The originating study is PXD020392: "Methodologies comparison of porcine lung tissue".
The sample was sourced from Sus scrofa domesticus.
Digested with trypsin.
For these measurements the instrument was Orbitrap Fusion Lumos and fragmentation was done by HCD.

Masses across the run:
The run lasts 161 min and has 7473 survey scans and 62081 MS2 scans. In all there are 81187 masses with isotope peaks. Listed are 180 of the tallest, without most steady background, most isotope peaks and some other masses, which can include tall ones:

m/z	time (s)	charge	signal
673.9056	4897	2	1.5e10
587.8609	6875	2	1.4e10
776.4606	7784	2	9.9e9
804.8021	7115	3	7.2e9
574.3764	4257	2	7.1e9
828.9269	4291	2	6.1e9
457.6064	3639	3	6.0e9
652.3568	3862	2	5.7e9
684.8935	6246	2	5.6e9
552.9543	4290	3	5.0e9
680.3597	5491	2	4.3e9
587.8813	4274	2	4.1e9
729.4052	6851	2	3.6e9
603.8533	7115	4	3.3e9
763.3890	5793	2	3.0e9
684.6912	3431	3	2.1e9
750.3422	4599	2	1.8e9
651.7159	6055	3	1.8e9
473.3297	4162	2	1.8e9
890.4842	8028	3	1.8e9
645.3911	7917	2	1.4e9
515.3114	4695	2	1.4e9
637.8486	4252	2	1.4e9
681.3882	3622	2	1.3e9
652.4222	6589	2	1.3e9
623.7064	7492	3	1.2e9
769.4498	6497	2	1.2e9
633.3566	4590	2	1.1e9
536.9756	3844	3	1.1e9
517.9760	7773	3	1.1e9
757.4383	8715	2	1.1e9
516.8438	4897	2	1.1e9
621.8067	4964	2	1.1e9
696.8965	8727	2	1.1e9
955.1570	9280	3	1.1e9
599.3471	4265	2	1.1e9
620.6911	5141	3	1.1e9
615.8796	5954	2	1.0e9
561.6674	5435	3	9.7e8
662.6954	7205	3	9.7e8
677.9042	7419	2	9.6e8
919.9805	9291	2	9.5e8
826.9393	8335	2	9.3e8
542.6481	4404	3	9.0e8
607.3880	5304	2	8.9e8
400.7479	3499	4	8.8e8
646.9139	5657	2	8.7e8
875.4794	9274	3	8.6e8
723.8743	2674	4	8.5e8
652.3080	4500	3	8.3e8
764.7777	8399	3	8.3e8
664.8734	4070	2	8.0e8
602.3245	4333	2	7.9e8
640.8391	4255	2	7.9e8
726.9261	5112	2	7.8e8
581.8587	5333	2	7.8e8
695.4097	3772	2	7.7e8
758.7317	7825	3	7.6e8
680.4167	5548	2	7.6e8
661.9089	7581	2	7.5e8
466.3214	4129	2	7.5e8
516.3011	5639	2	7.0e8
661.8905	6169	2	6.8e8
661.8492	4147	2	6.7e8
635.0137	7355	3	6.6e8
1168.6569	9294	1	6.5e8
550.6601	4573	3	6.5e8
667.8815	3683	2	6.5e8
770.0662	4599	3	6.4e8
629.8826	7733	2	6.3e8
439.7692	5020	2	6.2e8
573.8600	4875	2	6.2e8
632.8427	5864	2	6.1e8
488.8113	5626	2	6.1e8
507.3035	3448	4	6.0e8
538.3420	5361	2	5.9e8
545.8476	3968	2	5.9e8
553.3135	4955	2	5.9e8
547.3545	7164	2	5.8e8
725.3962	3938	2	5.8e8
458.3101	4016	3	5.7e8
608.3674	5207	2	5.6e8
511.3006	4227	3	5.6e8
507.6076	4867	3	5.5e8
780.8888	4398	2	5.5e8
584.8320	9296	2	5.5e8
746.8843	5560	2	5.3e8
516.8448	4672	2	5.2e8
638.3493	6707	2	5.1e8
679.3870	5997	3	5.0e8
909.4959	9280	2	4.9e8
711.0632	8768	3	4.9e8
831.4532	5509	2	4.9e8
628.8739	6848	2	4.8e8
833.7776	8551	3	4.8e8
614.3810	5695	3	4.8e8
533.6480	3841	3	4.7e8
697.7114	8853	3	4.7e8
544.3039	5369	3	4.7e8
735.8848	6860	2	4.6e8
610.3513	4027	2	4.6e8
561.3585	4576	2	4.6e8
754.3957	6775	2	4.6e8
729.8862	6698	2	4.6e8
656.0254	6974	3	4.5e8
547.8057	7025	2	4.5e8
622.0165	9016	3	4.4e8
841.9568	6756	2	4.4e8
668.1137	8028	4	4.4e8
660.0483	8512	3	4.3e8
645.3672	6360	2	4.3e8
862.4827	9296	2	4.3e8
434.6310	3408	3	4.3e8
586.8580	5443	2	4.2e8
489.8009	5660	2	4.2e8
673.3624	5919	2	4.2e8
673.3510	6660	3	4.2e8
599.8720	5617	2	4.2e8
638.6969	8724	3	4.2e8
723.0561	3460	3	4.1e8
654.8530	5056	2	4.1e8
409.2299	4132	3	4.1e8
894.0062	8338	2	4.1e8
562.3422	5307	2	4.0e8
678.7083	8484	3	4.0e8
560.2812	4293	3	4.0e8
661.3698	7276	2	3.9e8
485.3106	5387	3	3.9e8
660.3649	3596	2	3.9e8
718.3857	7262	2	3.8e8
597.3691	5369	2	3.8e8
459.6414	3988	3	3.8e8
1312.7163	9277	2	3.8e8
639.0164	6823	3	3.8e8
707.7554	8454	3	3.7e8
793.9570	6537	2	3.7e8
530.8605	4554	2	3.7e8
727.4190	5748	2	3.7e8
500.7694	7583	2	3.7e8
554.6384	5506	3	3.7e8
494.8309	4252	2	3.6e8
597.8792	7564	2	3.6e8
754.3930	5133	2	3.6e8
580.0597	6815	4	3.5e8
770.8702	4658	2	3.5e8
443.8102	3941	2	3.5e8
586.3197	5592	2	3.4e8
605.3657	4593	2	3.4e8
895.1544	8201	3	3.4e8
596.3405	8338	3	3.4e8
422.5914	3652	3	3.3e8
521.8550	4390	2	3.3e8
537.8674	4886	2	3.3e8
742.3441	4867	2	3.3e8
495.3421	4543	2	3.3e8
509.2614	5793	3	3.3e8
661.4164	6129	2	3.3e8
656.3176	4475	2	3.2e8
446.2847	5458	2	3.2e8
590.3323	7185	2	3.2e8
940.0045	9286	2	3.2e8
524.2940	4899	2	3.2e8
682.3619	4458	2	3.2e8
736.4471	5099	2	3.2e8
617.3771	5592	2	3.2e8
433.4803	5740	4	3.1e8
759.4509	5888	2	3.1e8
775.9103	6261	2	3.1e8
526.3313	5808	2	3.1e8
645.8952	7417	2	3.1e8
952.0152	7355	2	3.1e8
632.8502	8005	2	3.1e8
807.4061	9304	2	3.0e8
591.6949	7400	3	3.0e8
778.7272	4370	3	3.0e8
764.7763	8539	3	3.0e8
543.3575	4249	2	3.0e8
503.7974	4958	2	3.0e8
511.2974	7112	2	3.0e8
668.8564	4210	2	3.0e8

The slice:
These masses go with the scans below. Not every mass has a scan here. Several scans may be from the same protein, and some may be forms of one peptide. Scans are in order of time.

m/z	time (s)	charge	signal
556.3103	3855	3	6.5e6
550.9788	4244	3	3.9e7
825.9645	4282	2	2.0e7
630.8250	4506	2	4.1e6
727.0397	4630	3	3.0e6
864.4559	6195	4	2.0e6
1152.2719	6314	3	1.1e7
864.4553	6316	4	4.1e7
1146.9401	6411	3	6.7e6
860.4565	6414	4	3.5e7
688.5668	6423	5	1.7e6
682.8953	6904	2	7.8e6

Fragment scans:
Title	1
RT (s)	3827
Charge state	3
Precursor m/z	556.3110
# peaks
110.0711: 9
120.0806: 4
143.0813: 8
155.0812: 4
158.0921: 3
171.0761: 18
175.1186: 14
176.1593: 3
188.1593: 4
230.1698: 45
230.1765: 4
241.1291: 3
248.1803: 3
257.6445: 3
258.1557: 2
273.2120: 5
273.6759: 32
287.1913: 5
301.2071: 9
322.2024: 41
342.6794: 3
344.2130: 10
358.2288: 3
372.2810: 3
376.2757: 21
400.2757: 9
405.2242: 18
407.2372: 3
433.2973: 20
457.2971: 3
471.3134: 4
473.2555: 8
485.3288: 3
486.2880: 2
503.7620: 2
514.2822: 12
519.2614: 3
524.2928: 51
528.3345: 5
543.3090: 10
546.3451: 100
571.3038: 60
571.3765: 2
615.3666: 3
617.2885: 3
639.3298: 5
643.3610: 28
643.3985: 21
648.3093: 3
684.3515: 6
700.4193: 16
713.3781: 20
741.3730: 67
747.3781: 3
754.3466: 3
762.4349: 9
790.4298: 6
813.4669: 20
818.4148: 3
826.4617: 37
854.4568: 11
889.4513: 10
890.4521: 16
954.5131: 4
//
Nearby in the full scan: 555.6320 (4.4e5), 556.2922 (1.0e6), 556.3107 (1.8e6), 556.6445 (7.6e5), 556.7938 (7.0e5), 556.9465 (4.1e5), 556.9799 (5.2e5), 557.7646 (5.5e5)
Fragment annotation: 376.2757 is y1 +K(+229.16), 433.2973 is y2 +G, 546.3451 is y3 +P(+15.99), 273.6759 is y3 2+, 643.3985 is y4 +P, 322.2024 is y4 2+, 700.4193 is y5 +G, 813.4669 is y6 +P(+15.99), 407.2372 is y6 2+, 287.1913 is b1 +(+229.16)-G, 344.2130 is b2 +G, 514.2822 is b4 +P(+15.99)G, 571.3038 is b5 +G, 684.3515 is b6 +P(+15.99), 741.3730 is b7 +G, 854.4568 is b8 +L, 528.3345 is y3-H2O, 486.2880 is a4, 543.3090 is a5, 713.3781 is a7, 826.4617 is a8, 143.0813 is internal GP(+15.99)-CO, 155.0812 is internal GP, 171.0761 is internal GP(+15.99), 230.1698 is cleaved tag
Peptide call: (+229.16)-GGP(+15.99)GGP(+15.99)GLP(+15.99)GPP(+15.99)GK(+229.16)
Match confidence: favoured

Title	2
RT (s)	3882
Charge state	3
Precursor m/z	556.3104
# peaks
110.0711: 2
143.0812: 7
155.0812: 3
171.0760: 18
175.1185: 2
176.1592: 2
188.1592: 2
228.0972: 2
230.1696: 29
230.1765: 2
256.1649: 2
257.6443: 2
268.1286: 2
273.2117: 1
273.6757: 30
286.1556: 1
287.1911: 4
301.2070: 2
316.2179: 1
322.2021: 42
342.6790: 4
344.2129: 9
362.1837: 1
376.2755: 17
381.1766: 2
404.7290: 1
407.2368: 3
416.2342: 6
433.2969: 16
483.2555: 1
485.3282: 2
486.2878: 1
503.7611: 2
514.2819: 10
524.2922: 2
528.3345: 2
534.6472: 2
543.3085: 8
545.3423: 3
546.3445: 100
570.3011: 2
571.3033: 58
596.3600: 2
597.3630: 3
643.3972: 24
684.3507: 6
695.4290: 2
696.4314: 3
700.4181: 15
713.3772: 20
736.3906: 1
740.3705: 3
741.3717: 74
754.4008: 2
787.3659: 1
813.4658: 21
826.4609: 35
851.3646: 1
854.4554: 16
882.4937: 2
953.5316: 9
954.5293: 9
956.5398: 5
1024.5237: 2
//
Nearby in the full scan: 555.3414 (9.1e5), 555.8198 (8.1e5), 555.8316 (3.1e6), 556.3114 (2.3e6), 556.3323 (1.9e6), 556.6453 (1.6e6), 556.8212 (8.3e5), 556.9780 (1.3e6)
Fragment annotation: 376.2755 is y1 +K(+229.16), 433.2969 is y2 +G, 546.3445 is y3 +P(+15.99), 273.6757 is y3 2+, 643.3972 is y4 +P, 322.2021 is y4 2+, 700.4181 is y5 +G, 813.4658 is y6 +P(+15.99), 407.2368 is y6 2+, 287.1911 is b1 +(+229.16)-G, 344.2129 is b2 +G, 514.2819 is b4 +P(+15.99)G, 571.3033 is b5 +G, 684.3507 is b6 +P(+15.99), 741.3717 is b7 +G, 854.4554 is b8 +L, 1024.5237 is b10 +P(+15.99)G, 528.3345 is y3-H2O, 316.2179 is a2, 486.2878 is a4, 543.3085 is a5, 713.3772 is a7, 826.4609 is a8, 143.0812 is internal GP(+15.99)-CO, 155.0812 is internal GP, 171.0760 is internal GP(+15.99), 228.0972 is internal GP(+15.99)G, 268.1286 is internal P(+15.99)GP, 381.1766 is internal P(+15.99)GPP(+15.99), 230.1696 is cleaved tag
Peptide call: (+229.16)-GGP(+15.99)GGP(+15.99)GLP(+15.99)GPP(+15.99)GK(+229.16)
Match confidence: favoured

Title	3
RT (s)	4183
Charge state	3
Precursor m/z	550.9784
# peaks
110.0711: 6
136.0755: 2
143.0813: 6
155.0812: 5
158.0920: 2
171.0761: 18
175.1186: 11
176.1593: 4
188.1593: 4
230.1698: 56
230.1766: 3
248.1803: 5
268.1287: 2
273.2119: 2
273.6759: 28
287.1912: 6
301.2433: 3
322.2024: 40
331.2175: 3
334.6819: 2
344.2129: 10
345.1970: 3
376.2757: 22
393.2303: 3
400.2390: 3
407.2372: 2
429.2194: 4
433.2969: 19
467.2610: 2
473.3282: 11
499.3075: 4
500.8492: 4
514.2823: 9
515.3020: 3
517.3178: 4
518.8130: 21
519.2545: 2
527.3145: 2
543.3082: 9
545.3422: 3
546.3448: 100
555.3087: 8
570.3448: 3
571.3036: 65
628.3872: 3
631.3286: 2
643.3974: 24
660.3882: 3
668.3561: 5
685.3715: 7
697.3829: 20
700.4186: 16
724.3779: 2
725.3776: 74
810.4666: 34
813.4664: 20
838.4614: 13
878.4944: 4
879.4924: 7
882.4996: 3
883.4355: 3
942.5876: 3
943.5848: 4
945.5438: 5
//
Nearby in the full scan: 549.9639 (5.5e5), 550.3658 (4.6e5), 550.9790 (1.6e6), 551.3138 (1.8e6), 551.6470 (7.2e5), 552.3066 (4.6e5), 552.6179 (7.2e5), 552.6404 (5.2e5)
Fragment annotation: 376.2757 is y1 +K(+229.16), 433.2969 is y2 +G, 546.3448 is y3 +P(+15.99), 273.6759 is y3 2+, 643.3974 is y4 +P, 322.2024 is y4 2+, 700.4186 is y5 +G, 813.4664 is y6 +P(+15.99), 407.2372 is y6 2+, 287.1912 is b1 +(+229.16)-G, 344.2129 is b2 +G, 514.2823 is b4 +P(+15.99)G, 571.3036 is b5 +G, 668.3561 is b6 +P, 725.3776 is b7 +G, 838.4614 is b8 +L, 543.3082 is a5, 697.3829 is a7, 810.4666 is a8, 143.0813 is internal GP(+15.99)-CO, 155.0812 is internal GP, 171.0761 is internal GP(+15.99), 268.1287 is internal P(+15.99)GP, 230.1698 is cleaved tag
Peptide call: (+229.16)-GGP(+15.99)GGPGLP(+15.99)GPP(+15.99)GK(+229.16)
Match confidence: favoured

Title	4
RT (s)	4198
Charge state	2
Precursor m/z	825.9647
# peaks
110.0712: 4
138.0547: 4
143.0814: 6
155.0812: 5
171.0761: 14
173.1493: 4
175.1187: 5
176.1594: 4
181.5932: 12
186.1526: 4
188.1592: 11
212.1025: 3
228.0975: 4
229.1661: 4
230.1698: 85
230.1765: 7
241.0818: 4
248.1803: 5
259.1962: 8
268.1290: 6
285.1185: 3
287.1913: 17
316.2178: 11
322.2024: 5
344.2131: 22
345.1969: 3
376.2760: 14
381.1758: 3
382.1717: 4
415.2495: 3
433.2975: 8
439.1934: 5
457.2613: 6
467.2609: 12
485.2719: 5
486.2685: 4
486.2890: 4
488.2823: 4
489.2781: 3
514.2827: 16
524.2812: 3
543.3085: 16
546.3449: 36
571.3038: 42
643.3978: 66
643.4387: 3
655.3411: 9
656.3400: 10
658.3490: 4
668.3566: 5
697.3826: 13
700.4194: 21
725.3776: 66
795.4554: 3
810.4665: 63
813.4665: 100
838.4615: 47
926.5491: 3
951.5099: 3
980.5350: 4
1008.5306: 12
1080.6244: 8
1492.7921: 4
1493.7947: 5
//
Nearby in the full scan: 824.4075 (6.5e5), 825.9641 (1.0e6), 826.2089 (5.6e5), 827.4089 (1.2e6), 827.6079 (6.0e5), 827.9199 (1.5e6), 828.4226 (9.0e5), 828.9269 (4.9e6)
Fragment annotation: 376.2760 is y1 +K(+229.16), 433.2975 is y2 +G, 546.3449 is y3 +P(+15.99), 643.3978 is y4 +P, 700.4194 is y5 +G, 813.4665 is y6 +P(+15.99), 926.5491 is y7 +L, 1080.6244 is y9 +PG, 287.1913 is b1 +(+229.16)-G, 344.2131 is b2 +G, 457.2613 is b3 +P(+15.99), 514.2827 is b4 +G, 571.3038 is b5 +G, 668.3566 is b6 +P, 725.3776 is b7 +G, 838.4615 is b8 +L, 951.5099 is b9 +P(+15.99), 1008.5306 is b10 +G, 259.1962 is a1, 316.2178 is a2, 486.2890 is a4, 543.3085 is a5, 697.3826 is a7, 810.4665 is a8, 980.5350 is a10, 143.0814 is internal GP(+15.99)-CO, 155.0812 is internal GP, 171.0761 is internal GP(+15.99), 212.1025 is internal GGP, 228.0975 is internal GP(+15.99)G, 268.1290 is internal P(+15.99)GP, 285.1185 is internal GP(+15.99)GG, 381.1758 is internal P(+15.99)GPP(+15.99), 382.1717 is internal P(+15.99)GGPG, 230.1698 is cleaved tag
Peptide call: (+229.16)-GGP(+15.99)GGPGLP(+15.99)GPP(+15.99)GK(+229.16)
Match confidence: favoured

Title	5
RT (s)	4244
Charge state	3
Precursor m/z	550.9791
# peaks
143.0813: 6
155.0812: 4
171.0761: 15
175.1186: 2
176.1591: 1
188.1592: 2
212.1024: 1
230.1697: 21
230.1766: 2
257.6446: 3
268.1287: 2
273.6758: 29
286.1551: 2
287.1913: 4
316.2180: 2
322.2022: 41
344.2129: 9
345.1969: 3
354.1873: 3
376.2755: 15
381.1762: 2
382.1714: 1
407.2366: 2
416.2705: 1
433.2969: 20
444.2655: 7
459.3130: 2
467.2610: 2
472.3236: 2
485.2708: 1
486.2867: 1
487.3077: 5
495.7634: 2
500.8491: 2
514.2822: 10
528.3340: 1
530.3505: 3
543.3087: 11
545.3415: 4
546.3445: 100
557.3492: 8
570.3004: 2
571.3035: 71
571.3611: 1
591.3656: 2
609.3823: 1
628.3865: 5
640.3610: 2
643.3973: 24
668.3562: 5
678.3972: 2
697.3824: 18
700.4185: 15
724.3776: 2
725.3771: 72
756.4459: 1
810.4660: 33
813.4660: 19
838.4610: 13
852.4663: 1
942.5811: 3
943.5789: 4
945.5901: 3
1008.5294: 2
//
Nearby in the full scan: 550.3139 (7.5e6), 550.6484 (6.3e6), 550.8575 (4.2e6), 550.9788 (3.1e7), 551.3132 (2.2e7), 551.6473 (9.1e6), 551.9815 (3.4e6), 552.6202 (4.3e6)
Fragment annotation: 376.2755 is y1 +K(+229.16), 433.2969 is y2 +G, 546.3445 is y3 +P(+15.99), 273.6758 is y3 2+, 643.3973 is y4 +P, 322.2022 is y4 2+, 700.4185 is y5 +G, 813.4660 is y6 +P(+15.99), 407.2366 is y6 2+, 287.1913 is b1 +(+229.16)-G, 344.2129 is b2 +G, 514.2822 is b4 +P(+15.99)G, 571.3035 is b5 +G, 668.3562 is b6 +P, 725.3771 is b7 +G, 838.4610 is b8 +L, 1008.5294 is b10 +P(+15.99)G, 416.2705 is y2-NH3, 528.3340 is y3-H2O, 316.2180 is a2, 486.2867 is a4, 543.3087 is a5, 640.3610 is a6, 697.3824 is a7, 810.4660 is a8, 143.0813 is internal GP(+15.99)-CO, 155.0812 is internal GP, 171.0761 is internal GP(+15.99), 212.1024 is internal GGP, 268.1287 is internal P(+15.99)GP, 381.1762 is internal P(+15.99)GPP(+15.99), 382.1714 is internal P(+15.99)GGPG, 230.1697 is cleaved tag
Peptide call: (+229.16)-GGP(+15.99)GGPGLP(+15.99)GPP(+15.99)GK(+229.16)
Match confidence: favoured

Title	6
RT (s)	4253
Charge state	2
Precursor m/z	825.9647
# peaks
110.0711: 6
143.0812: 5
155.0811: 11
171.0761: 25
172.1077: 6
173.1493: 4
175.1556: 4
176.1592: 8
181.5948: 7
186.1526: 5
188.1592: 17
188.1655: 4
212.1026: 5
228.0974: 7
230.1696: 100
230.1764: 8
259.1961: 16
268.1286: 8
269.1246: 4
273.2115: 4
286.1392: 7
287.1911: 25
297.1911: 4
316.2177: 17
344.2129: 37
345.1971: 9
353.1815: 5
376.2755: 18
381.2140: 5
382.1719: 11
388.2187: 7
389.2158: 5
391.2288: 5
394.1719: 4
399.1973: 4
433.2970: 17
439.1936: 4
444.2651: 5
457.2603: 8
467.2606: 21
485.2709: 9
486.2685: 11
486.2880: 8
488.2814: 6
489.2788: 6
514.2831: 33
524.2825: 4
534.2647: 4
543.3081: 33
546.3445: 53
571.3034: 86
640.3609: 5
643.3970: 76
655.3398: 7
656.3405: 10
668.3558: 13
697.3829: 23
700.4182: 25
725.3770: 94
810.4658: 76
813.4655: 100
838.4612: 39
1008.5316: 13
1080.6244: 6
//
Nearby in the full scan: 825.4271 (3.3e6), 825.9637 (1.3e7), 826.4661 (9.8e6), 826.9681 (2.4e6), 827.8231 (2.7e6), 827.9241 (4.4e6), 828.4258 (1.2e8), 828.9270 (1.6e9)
Fragment annotation: 376.2755 is y1 +K(+229.16), 433.2970 is y2 +G, 546.3445 is y3 +P(+15.99), 643.3970 is y4 +P, 700.4182 is y5 +G, 813.4655 is y6 +P(+15.99), 1080.6244 is y9 +PGL, 287.1911 is b1 +(+229.16)-G, 344.2129 is b2 +G, 457.2603 is b3 +P(+15.99), 514.2831 is b4 +G, 571.3034 is b5 +G, 668.3558 is b6 +P, 725.3770 is b7 +G, 838.4612 is b8 +L, 1008.5316 is b10 +P(+15.99)G, 259.1961 is a1, 316.2177 is a2, 486.2880 is a4, 543.3081 is a5, 640.3609 is a6, 697.3829 is a7, 810.4658 is a8, 143.0812 is internal GP(+15.99)-CO, 155.0811 is internal GP, 171.0761 is internal GP(+15.99), 212.1026 is internal GGP, 228.0974 is internal GP(+15.99)G, 268.1286 is internal P(+15.99)GP, 269.1246 is internal GGPG, 381.2140 is internal PGLP(+15.99), 382.1719 is internal P(+15.99)GGPG, 230.1696 is cleaved tag
Peptide call: (+229.16)-GGP(+15.99)GGPGLP(+15.99)GPP(+15.99)GK(+229.16)
Match confidence: favoured

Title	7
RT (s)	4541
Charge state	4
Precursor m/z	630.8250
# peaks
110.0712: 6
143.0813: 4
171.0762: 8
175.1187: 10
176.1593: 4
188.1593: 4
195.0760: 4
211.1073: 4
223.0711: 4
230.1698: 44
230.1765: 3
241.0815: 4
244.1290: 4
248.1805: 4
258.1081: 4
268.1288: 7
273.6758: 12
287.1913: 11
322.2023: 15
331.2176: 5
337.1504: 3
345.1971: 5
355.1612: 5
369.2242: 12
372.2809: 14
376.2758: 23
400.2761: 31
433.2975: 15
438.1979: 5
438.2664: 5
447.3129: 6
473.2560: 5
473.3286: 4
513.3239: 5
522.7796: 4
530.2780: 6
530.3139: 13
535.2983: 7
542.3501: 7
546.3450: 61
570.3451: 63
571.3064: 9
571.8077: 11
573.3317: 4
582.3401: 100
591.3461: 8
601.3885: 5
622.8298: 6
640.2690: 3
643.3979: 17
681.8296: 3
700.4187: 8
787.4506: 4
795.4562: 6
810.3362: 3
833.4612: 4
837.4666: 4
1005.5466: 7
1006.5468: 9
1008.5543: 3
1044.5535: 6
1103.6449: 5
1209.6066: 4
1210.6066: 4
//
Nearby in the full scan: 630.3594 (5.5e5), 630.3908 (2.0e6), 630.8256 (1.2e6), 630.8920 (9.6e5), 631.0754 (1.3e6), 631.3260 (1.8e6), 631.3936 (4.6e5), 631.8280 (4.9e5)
Fragment annotation: 376.2758 is y1 +K(+229.16), 433.2975 is y2 +G, 546.3450 is y3 +P(+15.99), 273.6758 is y3 2+, 643.3979 is y4 +P, 322.2023 is y4 2+, 700.4187 is y5 +G, 787.4506 is y6 +S, 1044.5535 is y9 +P(+15.99)GS, 522.7796 is y9 2+, 571.3064 is y10 2+ +P, 287.1913 is b1 +(+229.16)-G, 400.2761 is b2 +L, 513.3239 is b3 +P(+15.99), 570.3451 is b4 +G, 837.4666 is b7 +PP(+15.99)G, 1209.6066 is b11, 372.2809 is a2, 542.3501 is a4, 143.0813 is internal P(+15.99)G-CO, 171.0762 is internal P(+15.99)G, 211.1073 is internal PP(+15.99), 258.1081 is internal P(+15.99)GS, 268.1288 is internal P(+15.99)GP, 355.1612 is internal PP(+15.99)GS, 438.1979 is internal P(+15.99)GPP(+15.99)G, 230.1698 is cleaved tag, 571.8077 is y10 2+ 13C, 1210.6066 is b11 13C
Peptide call: (+229.16)-GLP(+15.99)GPP(+15.99)GSNGNP(+15.99)GPP(+15.99)GSSGPP(+15.99)GK(+229.16)
Match confidence: favoured

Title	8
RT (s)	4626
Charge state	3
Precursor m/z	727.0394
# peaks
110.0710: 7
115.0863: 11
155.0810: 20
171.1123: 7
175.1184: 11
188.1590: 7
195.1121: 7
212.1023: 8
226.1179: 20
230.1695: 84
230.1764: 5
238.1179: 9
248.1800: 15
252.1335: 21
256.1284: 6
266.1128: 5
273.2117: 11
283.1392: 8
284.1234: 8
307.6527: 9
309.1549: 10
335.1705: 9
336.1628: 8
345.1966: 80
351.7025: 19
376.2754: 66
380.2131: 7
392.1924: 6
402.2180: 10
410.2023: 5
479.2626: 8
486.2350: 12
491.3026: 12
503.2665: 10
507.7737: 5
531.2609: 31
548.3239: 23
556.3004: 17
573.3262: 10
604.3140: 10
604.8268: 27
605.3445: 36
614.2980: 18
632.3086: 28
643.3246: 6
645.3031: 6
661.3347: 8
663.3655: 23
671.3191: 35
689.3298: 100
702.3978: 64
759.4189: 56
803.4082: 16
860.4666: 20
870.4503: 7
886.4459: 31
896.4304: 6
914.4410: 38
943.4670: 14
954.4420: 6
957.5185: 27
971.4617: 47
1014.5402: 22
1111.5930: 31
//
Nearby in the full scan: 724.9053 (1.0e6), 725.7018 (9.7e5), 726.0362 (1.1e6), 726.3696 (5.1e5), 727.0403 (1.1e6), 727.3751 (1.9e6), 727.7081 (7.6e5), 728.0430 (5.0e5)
Fragment annotation: 376.2754 is y1 +K(+229.16), 491.3026 is y2 +D, 548.3239 is y3 +G, 605.3445 is y4 +G, 702.3978 is y5 +P, 351.7025 is y5 2+, 759.4189 is y6 +G, 380.2131 is y6 2+, 860.4666 is y7 +T, 957.5185 is y8 +P, 479.2626 is y8 2+, 1014.5402 is y9 +G, 507.7737 is y9 2+, 1111.5930 is y10 +P, 556.3004 is y10 2+, 604.8268 is y11 2+ +P, 345.1966 is b1 +(+229.16)-N(+0.98), 402.2180 is b2 +G, 531.2609 is b3 +E, 632.3086 is b4 +T, 689.3298 is b5 +G, 914.4410 is b7 +PQ, 971.4617 is b8 +G, 614.2980 is b4-H2O, 671.3191 is b5-H2O, 896.4304 is b7-H2O, 954.4420 is b8-NH3, 503.2665 is a3, 604.3140 is a4, 661.3347 is a5, 886.4459 is a7, 943.4670 is a8, 155.0810 is internal GP, 195.1121 is internal PP, 212.1023 is internal GPG, 226.1179 is internal PQ, 238.1179 is internal TGP-H2O, 252.1335 is internal GPP, 256.1284 is internal TGP, 283.1392 is internal GPQ, 309.1549 is internal GPPG, 410.2023 is internal PGPTG, 230.1695 is cleaved tag
Peptide call: (+229.16)-N(+0.98)GETGPQGPPGPTGPGGDK(+229.16)
Match confidence: secure

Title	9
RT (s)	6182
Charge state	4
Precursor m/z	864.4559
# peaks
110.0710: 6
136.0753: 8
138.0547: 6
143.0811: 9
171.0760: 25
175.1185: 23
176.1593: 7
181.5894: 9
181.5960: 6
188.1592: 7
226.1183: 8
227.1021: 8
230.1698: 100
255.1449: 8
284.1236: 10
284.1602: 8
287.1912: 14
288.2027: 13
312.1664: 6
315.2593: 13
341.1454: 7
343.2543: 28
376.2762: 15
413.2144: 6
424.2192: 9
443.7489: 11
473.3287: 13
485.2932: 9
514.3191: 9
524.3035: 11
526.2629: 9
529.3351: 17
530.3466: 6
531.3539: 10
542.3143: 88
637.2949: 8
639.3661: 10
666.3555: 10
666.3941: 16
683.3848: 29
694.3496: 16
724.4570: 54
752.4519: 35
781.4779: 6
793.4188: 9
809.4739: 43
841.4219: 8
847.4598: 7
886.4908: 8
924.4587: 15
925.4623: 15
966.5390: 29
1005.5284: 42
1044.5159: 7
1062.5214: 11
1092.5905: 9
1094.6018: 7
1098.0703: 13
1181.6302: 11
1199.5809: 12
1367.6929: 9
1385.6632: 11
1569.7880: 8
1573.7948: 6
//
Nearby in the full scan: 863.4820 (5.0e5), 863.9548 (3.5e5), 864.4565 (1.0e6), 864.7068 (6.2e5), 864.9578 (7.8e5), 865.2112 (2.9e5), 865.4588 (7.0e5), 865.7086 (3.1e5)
Fragment annotation: 175.1185 is y1 +R, 683.3848 is y7, 966.5390 is y10 +P(+15.99)GL, 1094.6018 is y12 +GA, 1181.6302 is y13 +S, 1367.6929 is y15 +GE, 1005.5284 is y19 2+, 1098.0703 is y21 2+ +GQ, 287.1912 is b1 +(+229.16)-G, 485.2932 is b3 +PT, 542.3143 is b4 +G, 639.3661 is b5 +P, 752.4519 is b6 +I, 809.4739 is b7 +G, 1092.5905 is b10 +P(+15.99)P(+15.99)G, 255.1449 is y2-NH3, 312.1664 is y3-NH3, 666.3555 is y7-NH3, 524.3035 is b4-H2O, 514.3191 is a4, 724.4570 is a6, 781.4779 is a7, 143.0811 is internal GP(+15.99)-CO, 171.0760 is internal GP(+15.99), 226.1183 is internal GPA, 227.1021 is internal P(+15.99)P(+15.99), 284.1236 is internal GP(+15.99)P(+15.99), 284.1602 is internal IGP(+15.99), 341.1454 is internal GP(+15.99)P(+15.99)G, 230.1698 is cleaved tag
Peptide call: (+229.16)-GPTGPIGP(+15.99)P(+15.99)GPAGQP(+15.99)GDK(+229.16)GESGAP(+15.99)GLP(+15.99)GIAGPR
Match confidence: outside chance

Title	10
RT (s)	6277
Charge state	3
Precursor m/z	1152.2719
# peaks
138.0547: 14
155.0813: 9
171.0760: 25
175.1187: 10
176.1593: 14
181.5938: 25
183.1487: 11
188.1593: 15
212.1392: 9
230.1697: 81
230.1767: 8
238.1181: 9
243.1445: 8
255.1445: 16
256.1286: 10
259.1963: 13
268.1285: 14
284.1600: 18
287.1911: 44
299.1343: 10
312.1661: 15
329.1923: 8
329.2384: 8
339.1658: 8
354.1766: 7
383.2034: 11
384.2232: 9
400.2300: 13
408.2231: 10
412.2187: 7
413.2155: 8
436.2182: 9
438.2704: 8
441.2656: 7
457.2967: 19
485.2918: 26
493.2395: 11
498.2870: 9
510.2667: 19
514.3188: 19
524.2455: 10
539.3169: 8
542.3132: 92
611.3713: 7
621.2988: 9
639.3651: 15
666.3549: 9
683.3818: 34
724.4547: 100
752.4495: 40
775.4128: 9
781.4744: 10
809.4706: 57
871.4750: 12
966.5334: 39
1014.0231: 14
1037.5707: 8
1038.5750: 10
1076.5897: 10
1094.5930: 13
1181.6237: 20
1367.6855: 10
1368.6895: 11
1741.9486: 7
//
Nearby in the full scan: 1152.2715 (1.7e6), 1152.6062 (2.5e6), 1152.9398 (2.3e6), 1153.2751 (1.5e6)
Fragment annotation: 175.1187 is y1 +R, 329.1923 is y3 +GP, 400.2300 is y4 +A, 683.3818 is y7 +P(+15.99)GI, 966.5334 is y10 +P(+15.99)GL, 1037.5707 is y11 +A, 1094.5930 is y12 +G, 1181.6237 is y13 +S, 1367.6855 is y15 +GE, 287.1911 is b1 +(+229.16)-G, 485.2918 is b3 +PT, 542.3132 is b4 +G, 639.3651 is b5 +P, 752.4495 is b6 +I, 809.4706 is b7 +G, 1076.5897 is b10 +PP(+15.99)G, 255.1445 is y2-NH3, 312.1661 is y3-NH3, 383.2034 is y4-NH3, 666.3549 is y7-NH3, 259.1963 is a1, 457.2967 is a3, 514.3188 is a4, 611.3713 is a5, 724.4547 is a6, 781.4744 is a7, 155.0813 is internal GP, 171.0760 is internal P(+15.99)G, 238.1181 is internal PTG-H2O, 256.1286 is internal PTG, 268.1285 is internal GPP(+15.99), 284.1600 is internal P(+15.99)GL, 299.1343 is internal GQP(+15.99), 412.2187 is internal P(+15.99)GIAG, 230.1697 is cleaved tag, 1038.5750 is y11 13C, 1368.6895 is y15 13C
Peptide call: (+229.16)-GPTGPIGPP(+15.99)GP(+15.99)AGQP(+15.99)GDK(+229.16)GESGAP(+15.99)GLP(+15.99)GIAGPR
Match confidence: favoured

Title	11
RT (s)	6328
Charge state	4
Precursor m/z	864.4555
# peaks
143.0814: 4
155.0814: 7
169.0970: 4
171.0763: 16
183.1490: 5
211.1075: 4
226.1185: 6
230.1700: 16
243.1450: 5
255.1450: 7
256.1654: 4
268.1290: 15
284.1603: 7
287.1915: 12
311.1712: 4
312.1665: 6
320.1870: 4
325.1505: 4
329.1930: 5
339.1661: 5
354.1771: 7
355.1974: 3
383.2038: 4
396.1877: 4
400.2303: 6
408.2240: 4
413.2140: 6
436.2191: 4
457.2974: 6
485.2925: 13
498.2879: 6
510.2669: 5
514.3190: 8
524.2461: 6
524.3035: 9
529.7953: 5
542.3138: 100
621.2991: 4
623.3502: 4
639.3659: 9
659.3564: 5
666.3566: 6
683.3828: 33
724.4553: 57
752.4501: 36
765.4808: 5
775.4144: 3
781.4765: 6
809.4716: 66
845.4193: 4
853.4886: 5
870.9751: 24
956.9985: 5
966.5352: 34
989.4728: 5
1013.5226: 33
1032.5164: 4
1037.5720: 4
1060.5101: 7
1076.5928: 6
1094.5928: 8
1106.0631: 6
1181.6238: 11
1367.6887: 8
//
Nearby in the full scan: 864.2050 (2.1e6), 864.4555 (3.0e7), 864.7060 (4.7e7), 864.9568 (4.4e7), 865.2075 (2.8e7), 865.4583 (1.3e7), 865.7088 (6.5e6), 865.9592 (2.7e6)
Fragment annotation: -
Peptide call: none found

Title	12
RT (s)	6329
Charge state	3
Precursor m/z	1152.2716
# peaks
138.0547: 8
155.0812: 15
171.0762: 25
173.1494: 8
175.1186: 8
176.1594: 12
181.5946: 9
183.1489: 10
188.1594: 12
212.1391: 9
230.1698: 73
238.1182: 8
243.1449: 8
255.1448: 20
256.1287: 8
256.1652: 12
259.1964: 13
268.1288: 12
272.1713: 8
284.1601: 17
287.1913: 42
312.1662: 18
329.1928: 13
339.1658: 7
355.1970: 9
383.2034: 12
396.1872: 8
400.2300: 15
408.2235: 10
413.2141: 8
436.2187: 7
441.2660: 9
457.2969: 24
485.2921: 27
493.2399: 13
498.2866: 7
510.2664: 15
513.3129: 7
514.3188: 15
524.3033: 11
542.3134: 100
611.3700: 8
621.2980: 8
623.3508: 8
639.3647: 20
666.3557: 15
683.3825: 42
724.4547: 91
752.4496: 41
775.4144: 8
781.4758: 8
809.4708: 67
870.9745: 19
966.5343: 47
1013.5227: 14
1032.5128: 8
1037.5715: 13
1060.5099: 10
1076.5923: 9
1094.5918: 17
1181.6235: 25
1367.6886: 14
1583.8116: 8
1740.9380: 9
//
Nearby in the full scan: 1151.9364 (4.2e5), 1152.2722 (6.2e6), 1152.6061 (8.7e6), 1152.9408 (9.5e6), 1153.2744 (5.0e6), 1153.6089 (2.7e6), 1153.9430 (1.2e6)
Fragment annotation: 175.1186 is y1 +R, 272.1713 is y2 +P, 329.1928 is y3 +G, 400.2300 is y4 +A, 513.3129 is y5 +I, 683.3825 is y7 +P(+15.99)G, 966.5343 is y10 +P(+15.99)GL, 1037.5715 is y11 +A, 1094.5918 is y12 +G, 1181.6235 is y13 +S, 1367.6886 is y15 +GE, 287.1913 is b1 +(+229.16)-G, 485.2921 is b3 +PT, 542.3134 is b4 +G, 639.3647 is b5 +P, 752.4496 is b6 +I, 809.4708 is b7 +G, 1076.5923 is b10 +PP(+15.99)G, 255.1448 is y2-NH3, 312.1662 is y3-NH3, 383.2034 is y4-NH3, 666.3557 is y7-NH3, 524.3033 is b4-H2O, 1583.8116 is b31-NH3 2+, 259.1964 is a1, 457.2969 is a3, 514.3188 is a4, 611.3700 is a5, 724.4547 is a6, 781.4758 is a7, 155.0812 is internal GP, 171.0762 is internal P(+15.99)G, 238.1182 is internal PTG-H2O, 256.1287 is internal PTG, 268.1288 is internal GPP(+15.99), 284.1601 is internal P(+15.99)GL, 355.1970 is internal AP(+15.99)GL, 230.1698 is cleaved tag
Peptide call: (+229.16)-GPTGPIGPP(+15.99)GP(+15.99)AGQP(+15.99)GDK(+229.16)GESGAP(+15.99)GLP(+15.99)GIAGPR
Match confidence: uncertain

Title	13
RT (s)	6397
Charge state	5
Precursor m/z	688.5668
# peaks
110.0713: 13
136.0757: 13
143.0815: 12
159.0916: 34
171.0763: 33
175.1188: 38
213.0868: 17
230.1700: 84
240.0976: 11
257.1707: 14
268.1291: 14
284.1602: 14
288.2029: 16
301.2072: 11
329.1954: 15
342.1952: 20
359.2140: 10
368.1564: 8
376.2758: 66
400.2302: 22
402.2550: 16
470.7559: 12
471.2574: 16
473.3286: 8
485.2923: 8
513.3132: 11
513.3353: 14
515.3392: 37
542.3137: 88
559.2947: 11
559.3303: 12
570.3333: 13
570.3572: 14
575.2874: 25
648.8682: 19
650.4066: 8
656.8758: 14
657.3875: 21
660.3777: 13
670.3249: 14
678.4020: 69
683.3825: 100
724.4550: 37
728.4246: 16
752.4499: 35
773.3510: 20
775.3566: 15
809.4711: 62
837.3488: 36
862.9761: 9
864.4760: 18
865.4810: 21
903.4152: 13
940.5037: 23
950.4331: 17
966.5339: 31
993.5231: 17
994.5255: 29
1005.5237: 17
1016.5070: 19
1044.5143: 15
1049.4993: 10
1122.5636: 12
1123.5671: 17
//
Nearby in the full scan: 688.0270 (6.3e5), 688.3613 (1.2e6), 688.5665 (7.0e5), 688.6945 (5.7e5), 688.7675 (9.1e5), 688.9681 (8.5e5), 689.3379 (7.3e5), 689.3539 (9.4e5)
Fragment annotation: 175.1188 is y1 +R, 329.1954 is y3 +GP, 400.2302 is y4 +A, 513.3132 is y5 +I, 570.3333 is y6 +G, 683.3825 is y7 +P(+15.99), 342.1952 is y7 2+, 966.5339 is y10 +P(+15.99)GL, 862.9761 is y16 2+, 1005.5237 is y19 2+ +P(+15.99)GD, 485.2923 is b3 +(+229.16)-GPT, 542.3137 is b4 +G, 752.4499 is b6 +PI, 809.4711 is b7 +G, 724.4550 is a6, 268.1291 is internal GPP(+15.99), 284.1602 is internal P(+15.99)GL, 230.1700 is cleaved tag
Peptide call: (+229.16)-GPTGPIGPP(+15.99)GPAGQP(+15.99)GDK(+229.16)GESGAP(+15.99)GLP(+15.99)GIAGPR
Match confidence: outside chance

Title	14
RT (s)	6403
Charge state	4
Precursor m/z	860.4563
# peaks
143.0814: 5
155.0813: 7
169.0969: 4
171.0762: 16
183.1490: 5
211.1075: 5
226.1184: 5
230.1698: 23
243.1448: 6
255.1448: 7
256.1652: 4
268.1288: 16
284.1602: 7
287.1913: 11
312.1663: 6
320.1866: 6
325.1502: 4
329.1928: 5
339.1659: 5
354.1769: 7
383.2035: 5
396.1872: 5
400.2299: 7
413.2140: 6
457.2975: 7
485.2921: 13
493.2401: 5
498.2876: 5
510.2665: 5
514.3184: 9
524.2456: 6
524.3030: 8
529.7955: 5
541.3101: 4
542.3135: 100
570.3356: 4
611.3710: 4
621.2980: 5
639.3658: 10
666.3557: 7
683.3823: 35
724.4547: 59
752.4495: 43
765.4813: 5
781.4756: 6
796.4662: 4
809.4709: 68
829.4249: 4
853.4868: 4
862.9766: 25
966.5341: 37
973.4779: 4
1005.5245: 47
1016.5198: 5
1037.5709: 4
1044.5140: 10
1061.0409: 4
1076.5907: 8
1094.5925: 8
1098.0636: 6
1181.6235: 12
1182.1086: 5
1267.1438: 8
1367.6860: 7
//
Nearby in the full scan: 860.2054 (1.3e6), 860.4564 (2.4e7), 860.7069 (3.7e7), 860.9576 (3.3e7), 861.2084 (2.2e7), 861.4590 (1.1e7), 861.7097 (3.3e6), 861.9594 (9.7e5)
Fragment annotation: 329.1928 is y3 +GPR, 400.2299 is y4 +A, 570.3356 is y6 +GI, 683.3823 is y7 +P(+15.99), 796.4662 is y8 +L, 853.4868 is y9 +G, 966.5341 is y10 +P(+15.99), 1037.5709 is y11 +A, 1094.5925 is y12 +G, 1181.6235 is y13 +S, 1367.6860 is y15 +GE, 862.9766 is y16 2+ +K(+229.16), 1005.5245 is y19 2+ +P(+15.99)GD, 1098.0636 is y21 2+ +GQ, 1182.1086 is y23 2+ +PA, 1267.1438 is y25 2+ +P(+15.99)G, 287.1913 is b1 +(+229.16)-G, 485.2921 is b3 +PT, 542.3135 is b4 +G, 639.3658 is b5 +P, 752.4495 is b6 +I, 809.4709 is b7 +G, 1076.5907 is b10 +PP(+15.99)G, 255.1448 is y2-NH3, 312.1663 is y3-NH3, 383.2035 is y4-NH3, 666.3557 is y7-NH3, 1061.0409 is y20-NH3 2+, 524.3030 is b4-H2O, 457.2975 is a3, 514.3184 is a4, 611.3710 is a5, 724.4547 is a6, 781.4756 is a7, 143.0814 is internal P(+15.99)G-CO, 155.0813 is internal GP, 169.0969 is internal PA, 171.0762 is internal P(+15.99)G, 211.1075 is internal PP(+15.99), 226.1184 is internal GPA, 268.1288 is internal GPP(+15.99), 284.1602 is internal P(+15.99)GL, 325.1502 is internal GPP(+15.99)G, 339.1659 is internal P(+15.99)GPA, 354.1769 is internal PAGQ, 396.1872 is internal P(+15.99)GPAG, 493.2401 is internal PP(+15.99)GPAG, 524.2456 is internal P(+15.99)GPAGQ, 829.4249 is internal P(+15.99)GDK(+229.16)GE, 230.1698 is cleaved tag
Peptide call: (+229.16)-GPTGPIGPP(+15.99)GPAGQP(+15.99)GDK(+229.16)GESGAP(+15.99)GLP(+15.99)GIAGPR
Match confidence: favoured

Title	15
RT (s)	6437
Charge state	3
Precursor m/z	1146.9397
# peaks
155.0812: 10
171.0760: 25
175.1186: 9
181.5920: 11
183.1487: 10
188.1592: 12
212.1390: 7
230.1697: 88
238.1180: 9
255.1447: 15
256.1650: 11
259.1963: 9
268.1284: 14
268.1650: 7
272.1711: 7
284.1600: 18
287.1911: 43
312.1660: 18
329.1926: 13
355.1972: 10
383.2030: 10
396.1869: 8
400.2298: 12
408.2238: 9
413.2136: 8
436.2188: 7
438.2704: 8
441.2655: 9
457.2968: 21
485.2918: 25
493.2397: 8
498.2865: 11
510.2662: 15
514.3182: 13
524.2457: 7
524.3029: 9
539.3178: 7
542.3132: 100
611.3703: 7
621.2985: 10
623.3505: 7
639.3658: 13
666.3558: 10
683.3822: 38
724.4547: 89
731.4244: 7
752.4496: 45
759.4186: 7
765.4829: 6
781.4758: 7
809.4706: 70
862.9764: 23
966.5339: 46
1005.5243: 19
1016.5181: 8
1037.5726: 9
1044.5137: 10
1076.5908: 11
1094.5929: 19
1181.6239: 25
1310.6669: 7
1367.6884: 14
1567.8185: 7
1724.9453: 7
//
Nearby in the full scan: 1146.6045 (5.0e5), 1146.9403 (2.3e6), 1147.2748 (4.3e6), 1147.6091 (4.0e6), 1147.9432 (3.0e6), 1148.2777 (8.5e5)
Fragment annotation: 175.1186 is y1 +R, 272.1711 is y2 +P, 329.1926 is y3 +G, 400.2298 is y4 +A, 683.3822 is y7 +P(+15.99)GI, 966.5339 is y10 +P(+15.99)GL, 1037.5726 is y11 +A, 1094.5929 is y12 +G, 1181.6239 is y13 +S, 1310.6669 is y14 +E, 1367.6884 is y15 +G, 1724.9453 is y16 +K(+229.16), 862.9764 is y16 2+, 1005.5243 is y19 2+ +P(+15.99)GD, 287.1911 is b1 +(+229.16)-G, 485.2918 is b3 +PT, 542.3132 is b4 +G, 639.3658 is b5 +P, 752.4496 is b6 +I, 809.4706 is b7 +G, 1076.5908 is b10 +PP(+15.99)G, 255.1447 is y2-NH3, 312.1660 is y3-NH3, 383.2030 is y4-NH3, 666.3558 is y7-NH3, 524.3029 is b4-H2O, 259.1963 is a1, 457.2968 is a3, 514.3182 is a4, 611.3703 is a5, 724.4547 is a6, 781.4758 is a7, 155.0812 is internal GP, 171.0760 is internal P(+15.99)G, 268.1284 is internal GPP(+15.99), 268.1650 is internal GPI, 284.1600 is internal P(+15.99)GL, 355.1972 is internal AP(+15.99)GL, 396.1869 is internal P(+15.99)GPAG, 436.2188 is internal PP(+15.99)GPA, 493.2397 is internal PP(+15.99)GPAG, 524.2457 is internal P(+15.99)GPAGQ, 230.1697 is cleaved tag
Peptide call: (+229.16)-GPTGPIGPP(+15.99)GPAGQP(+15.99)GDK(+229.16)GESGAP(+15.99)GLP(+15.99)GIAGPR
Match confidence: favoured

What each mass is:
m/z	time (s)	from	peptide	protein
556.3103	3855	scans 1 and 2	(+229.16)-GGP(+15.99)GGP(+15.99)GLP(+15.99)GPP(+15.99)GK(+229.16) (uncertain)	COL3A1, if the peptide is right
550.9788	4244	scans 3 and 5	(+229.16)-GGP(+15.99)GGPGLP(+15.99)GPP(+15.99)GK(+229.16) (uncertain)	COL3A1, if the peptide is right
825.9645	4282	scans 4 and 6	(+229.16)-GGP(+15.99)GGPGLP(+15.99)GPP(+15.99)GK(+229.16) (uncertain)	COL3A1, if the peptide is right
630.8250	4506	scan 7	(+229.16)-GLP(+15.99)GPP(+15.99)GSNGNP(+15.99)GPP(+15.99)GSSGPP(+15.99)GK(+229.16) (uncertain)	COL3A1, if the peptide is right
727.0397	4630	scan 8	(+229.16)-N(+0.98)GETGPQGPPGPTGPGGDK(+229.16)	COL3A1
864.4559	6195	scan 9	(+229.16)-GPTGPIGP(+15.99)P(+15.99)GPAGQP(+15.99)GDK(+229.16)GESGAP(+15.99)GLP(+15.99)GIAGPR (only a guess)	COL3A1, if the peptide is right
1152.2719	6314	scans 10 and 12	(+229.16)-GPTGPIGPP(+15.99)GP(+15.99)AGQP(+15.99)GDK(+229.16)GESGAP(+15.99)GLP(+15.99)GIAGPR (uncertain)	COL3A1, if the peptide is right
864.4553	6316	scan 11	unknown	-
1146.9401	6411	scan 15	(+229.16)-GPTGPIGPP(+15.99)GPAGQP(+15.99)GDK(+229.16)GESGAP(+15.99)GLP(+15.99)GIAGPR (uncertain)	COL3A1, if the peptide is right
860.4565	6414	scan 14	(+229.16)-GPTGPIGPP(+15.99)GPAGQP(+15.99)GDK(+229.16)GESGAP(+15.99)GLP(+15.99)GIAGPR (uncertain)	COL3A1, if the peptide is right
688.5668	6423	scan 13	(+229.16)-GPTGPIGPP(+15.99)GPAGQP(+15.99)GDK(+229.16)GESGAP(+15.99)GLP(+15.99)GIAGPR (only a guess)	COL3A1, if the peptide is right
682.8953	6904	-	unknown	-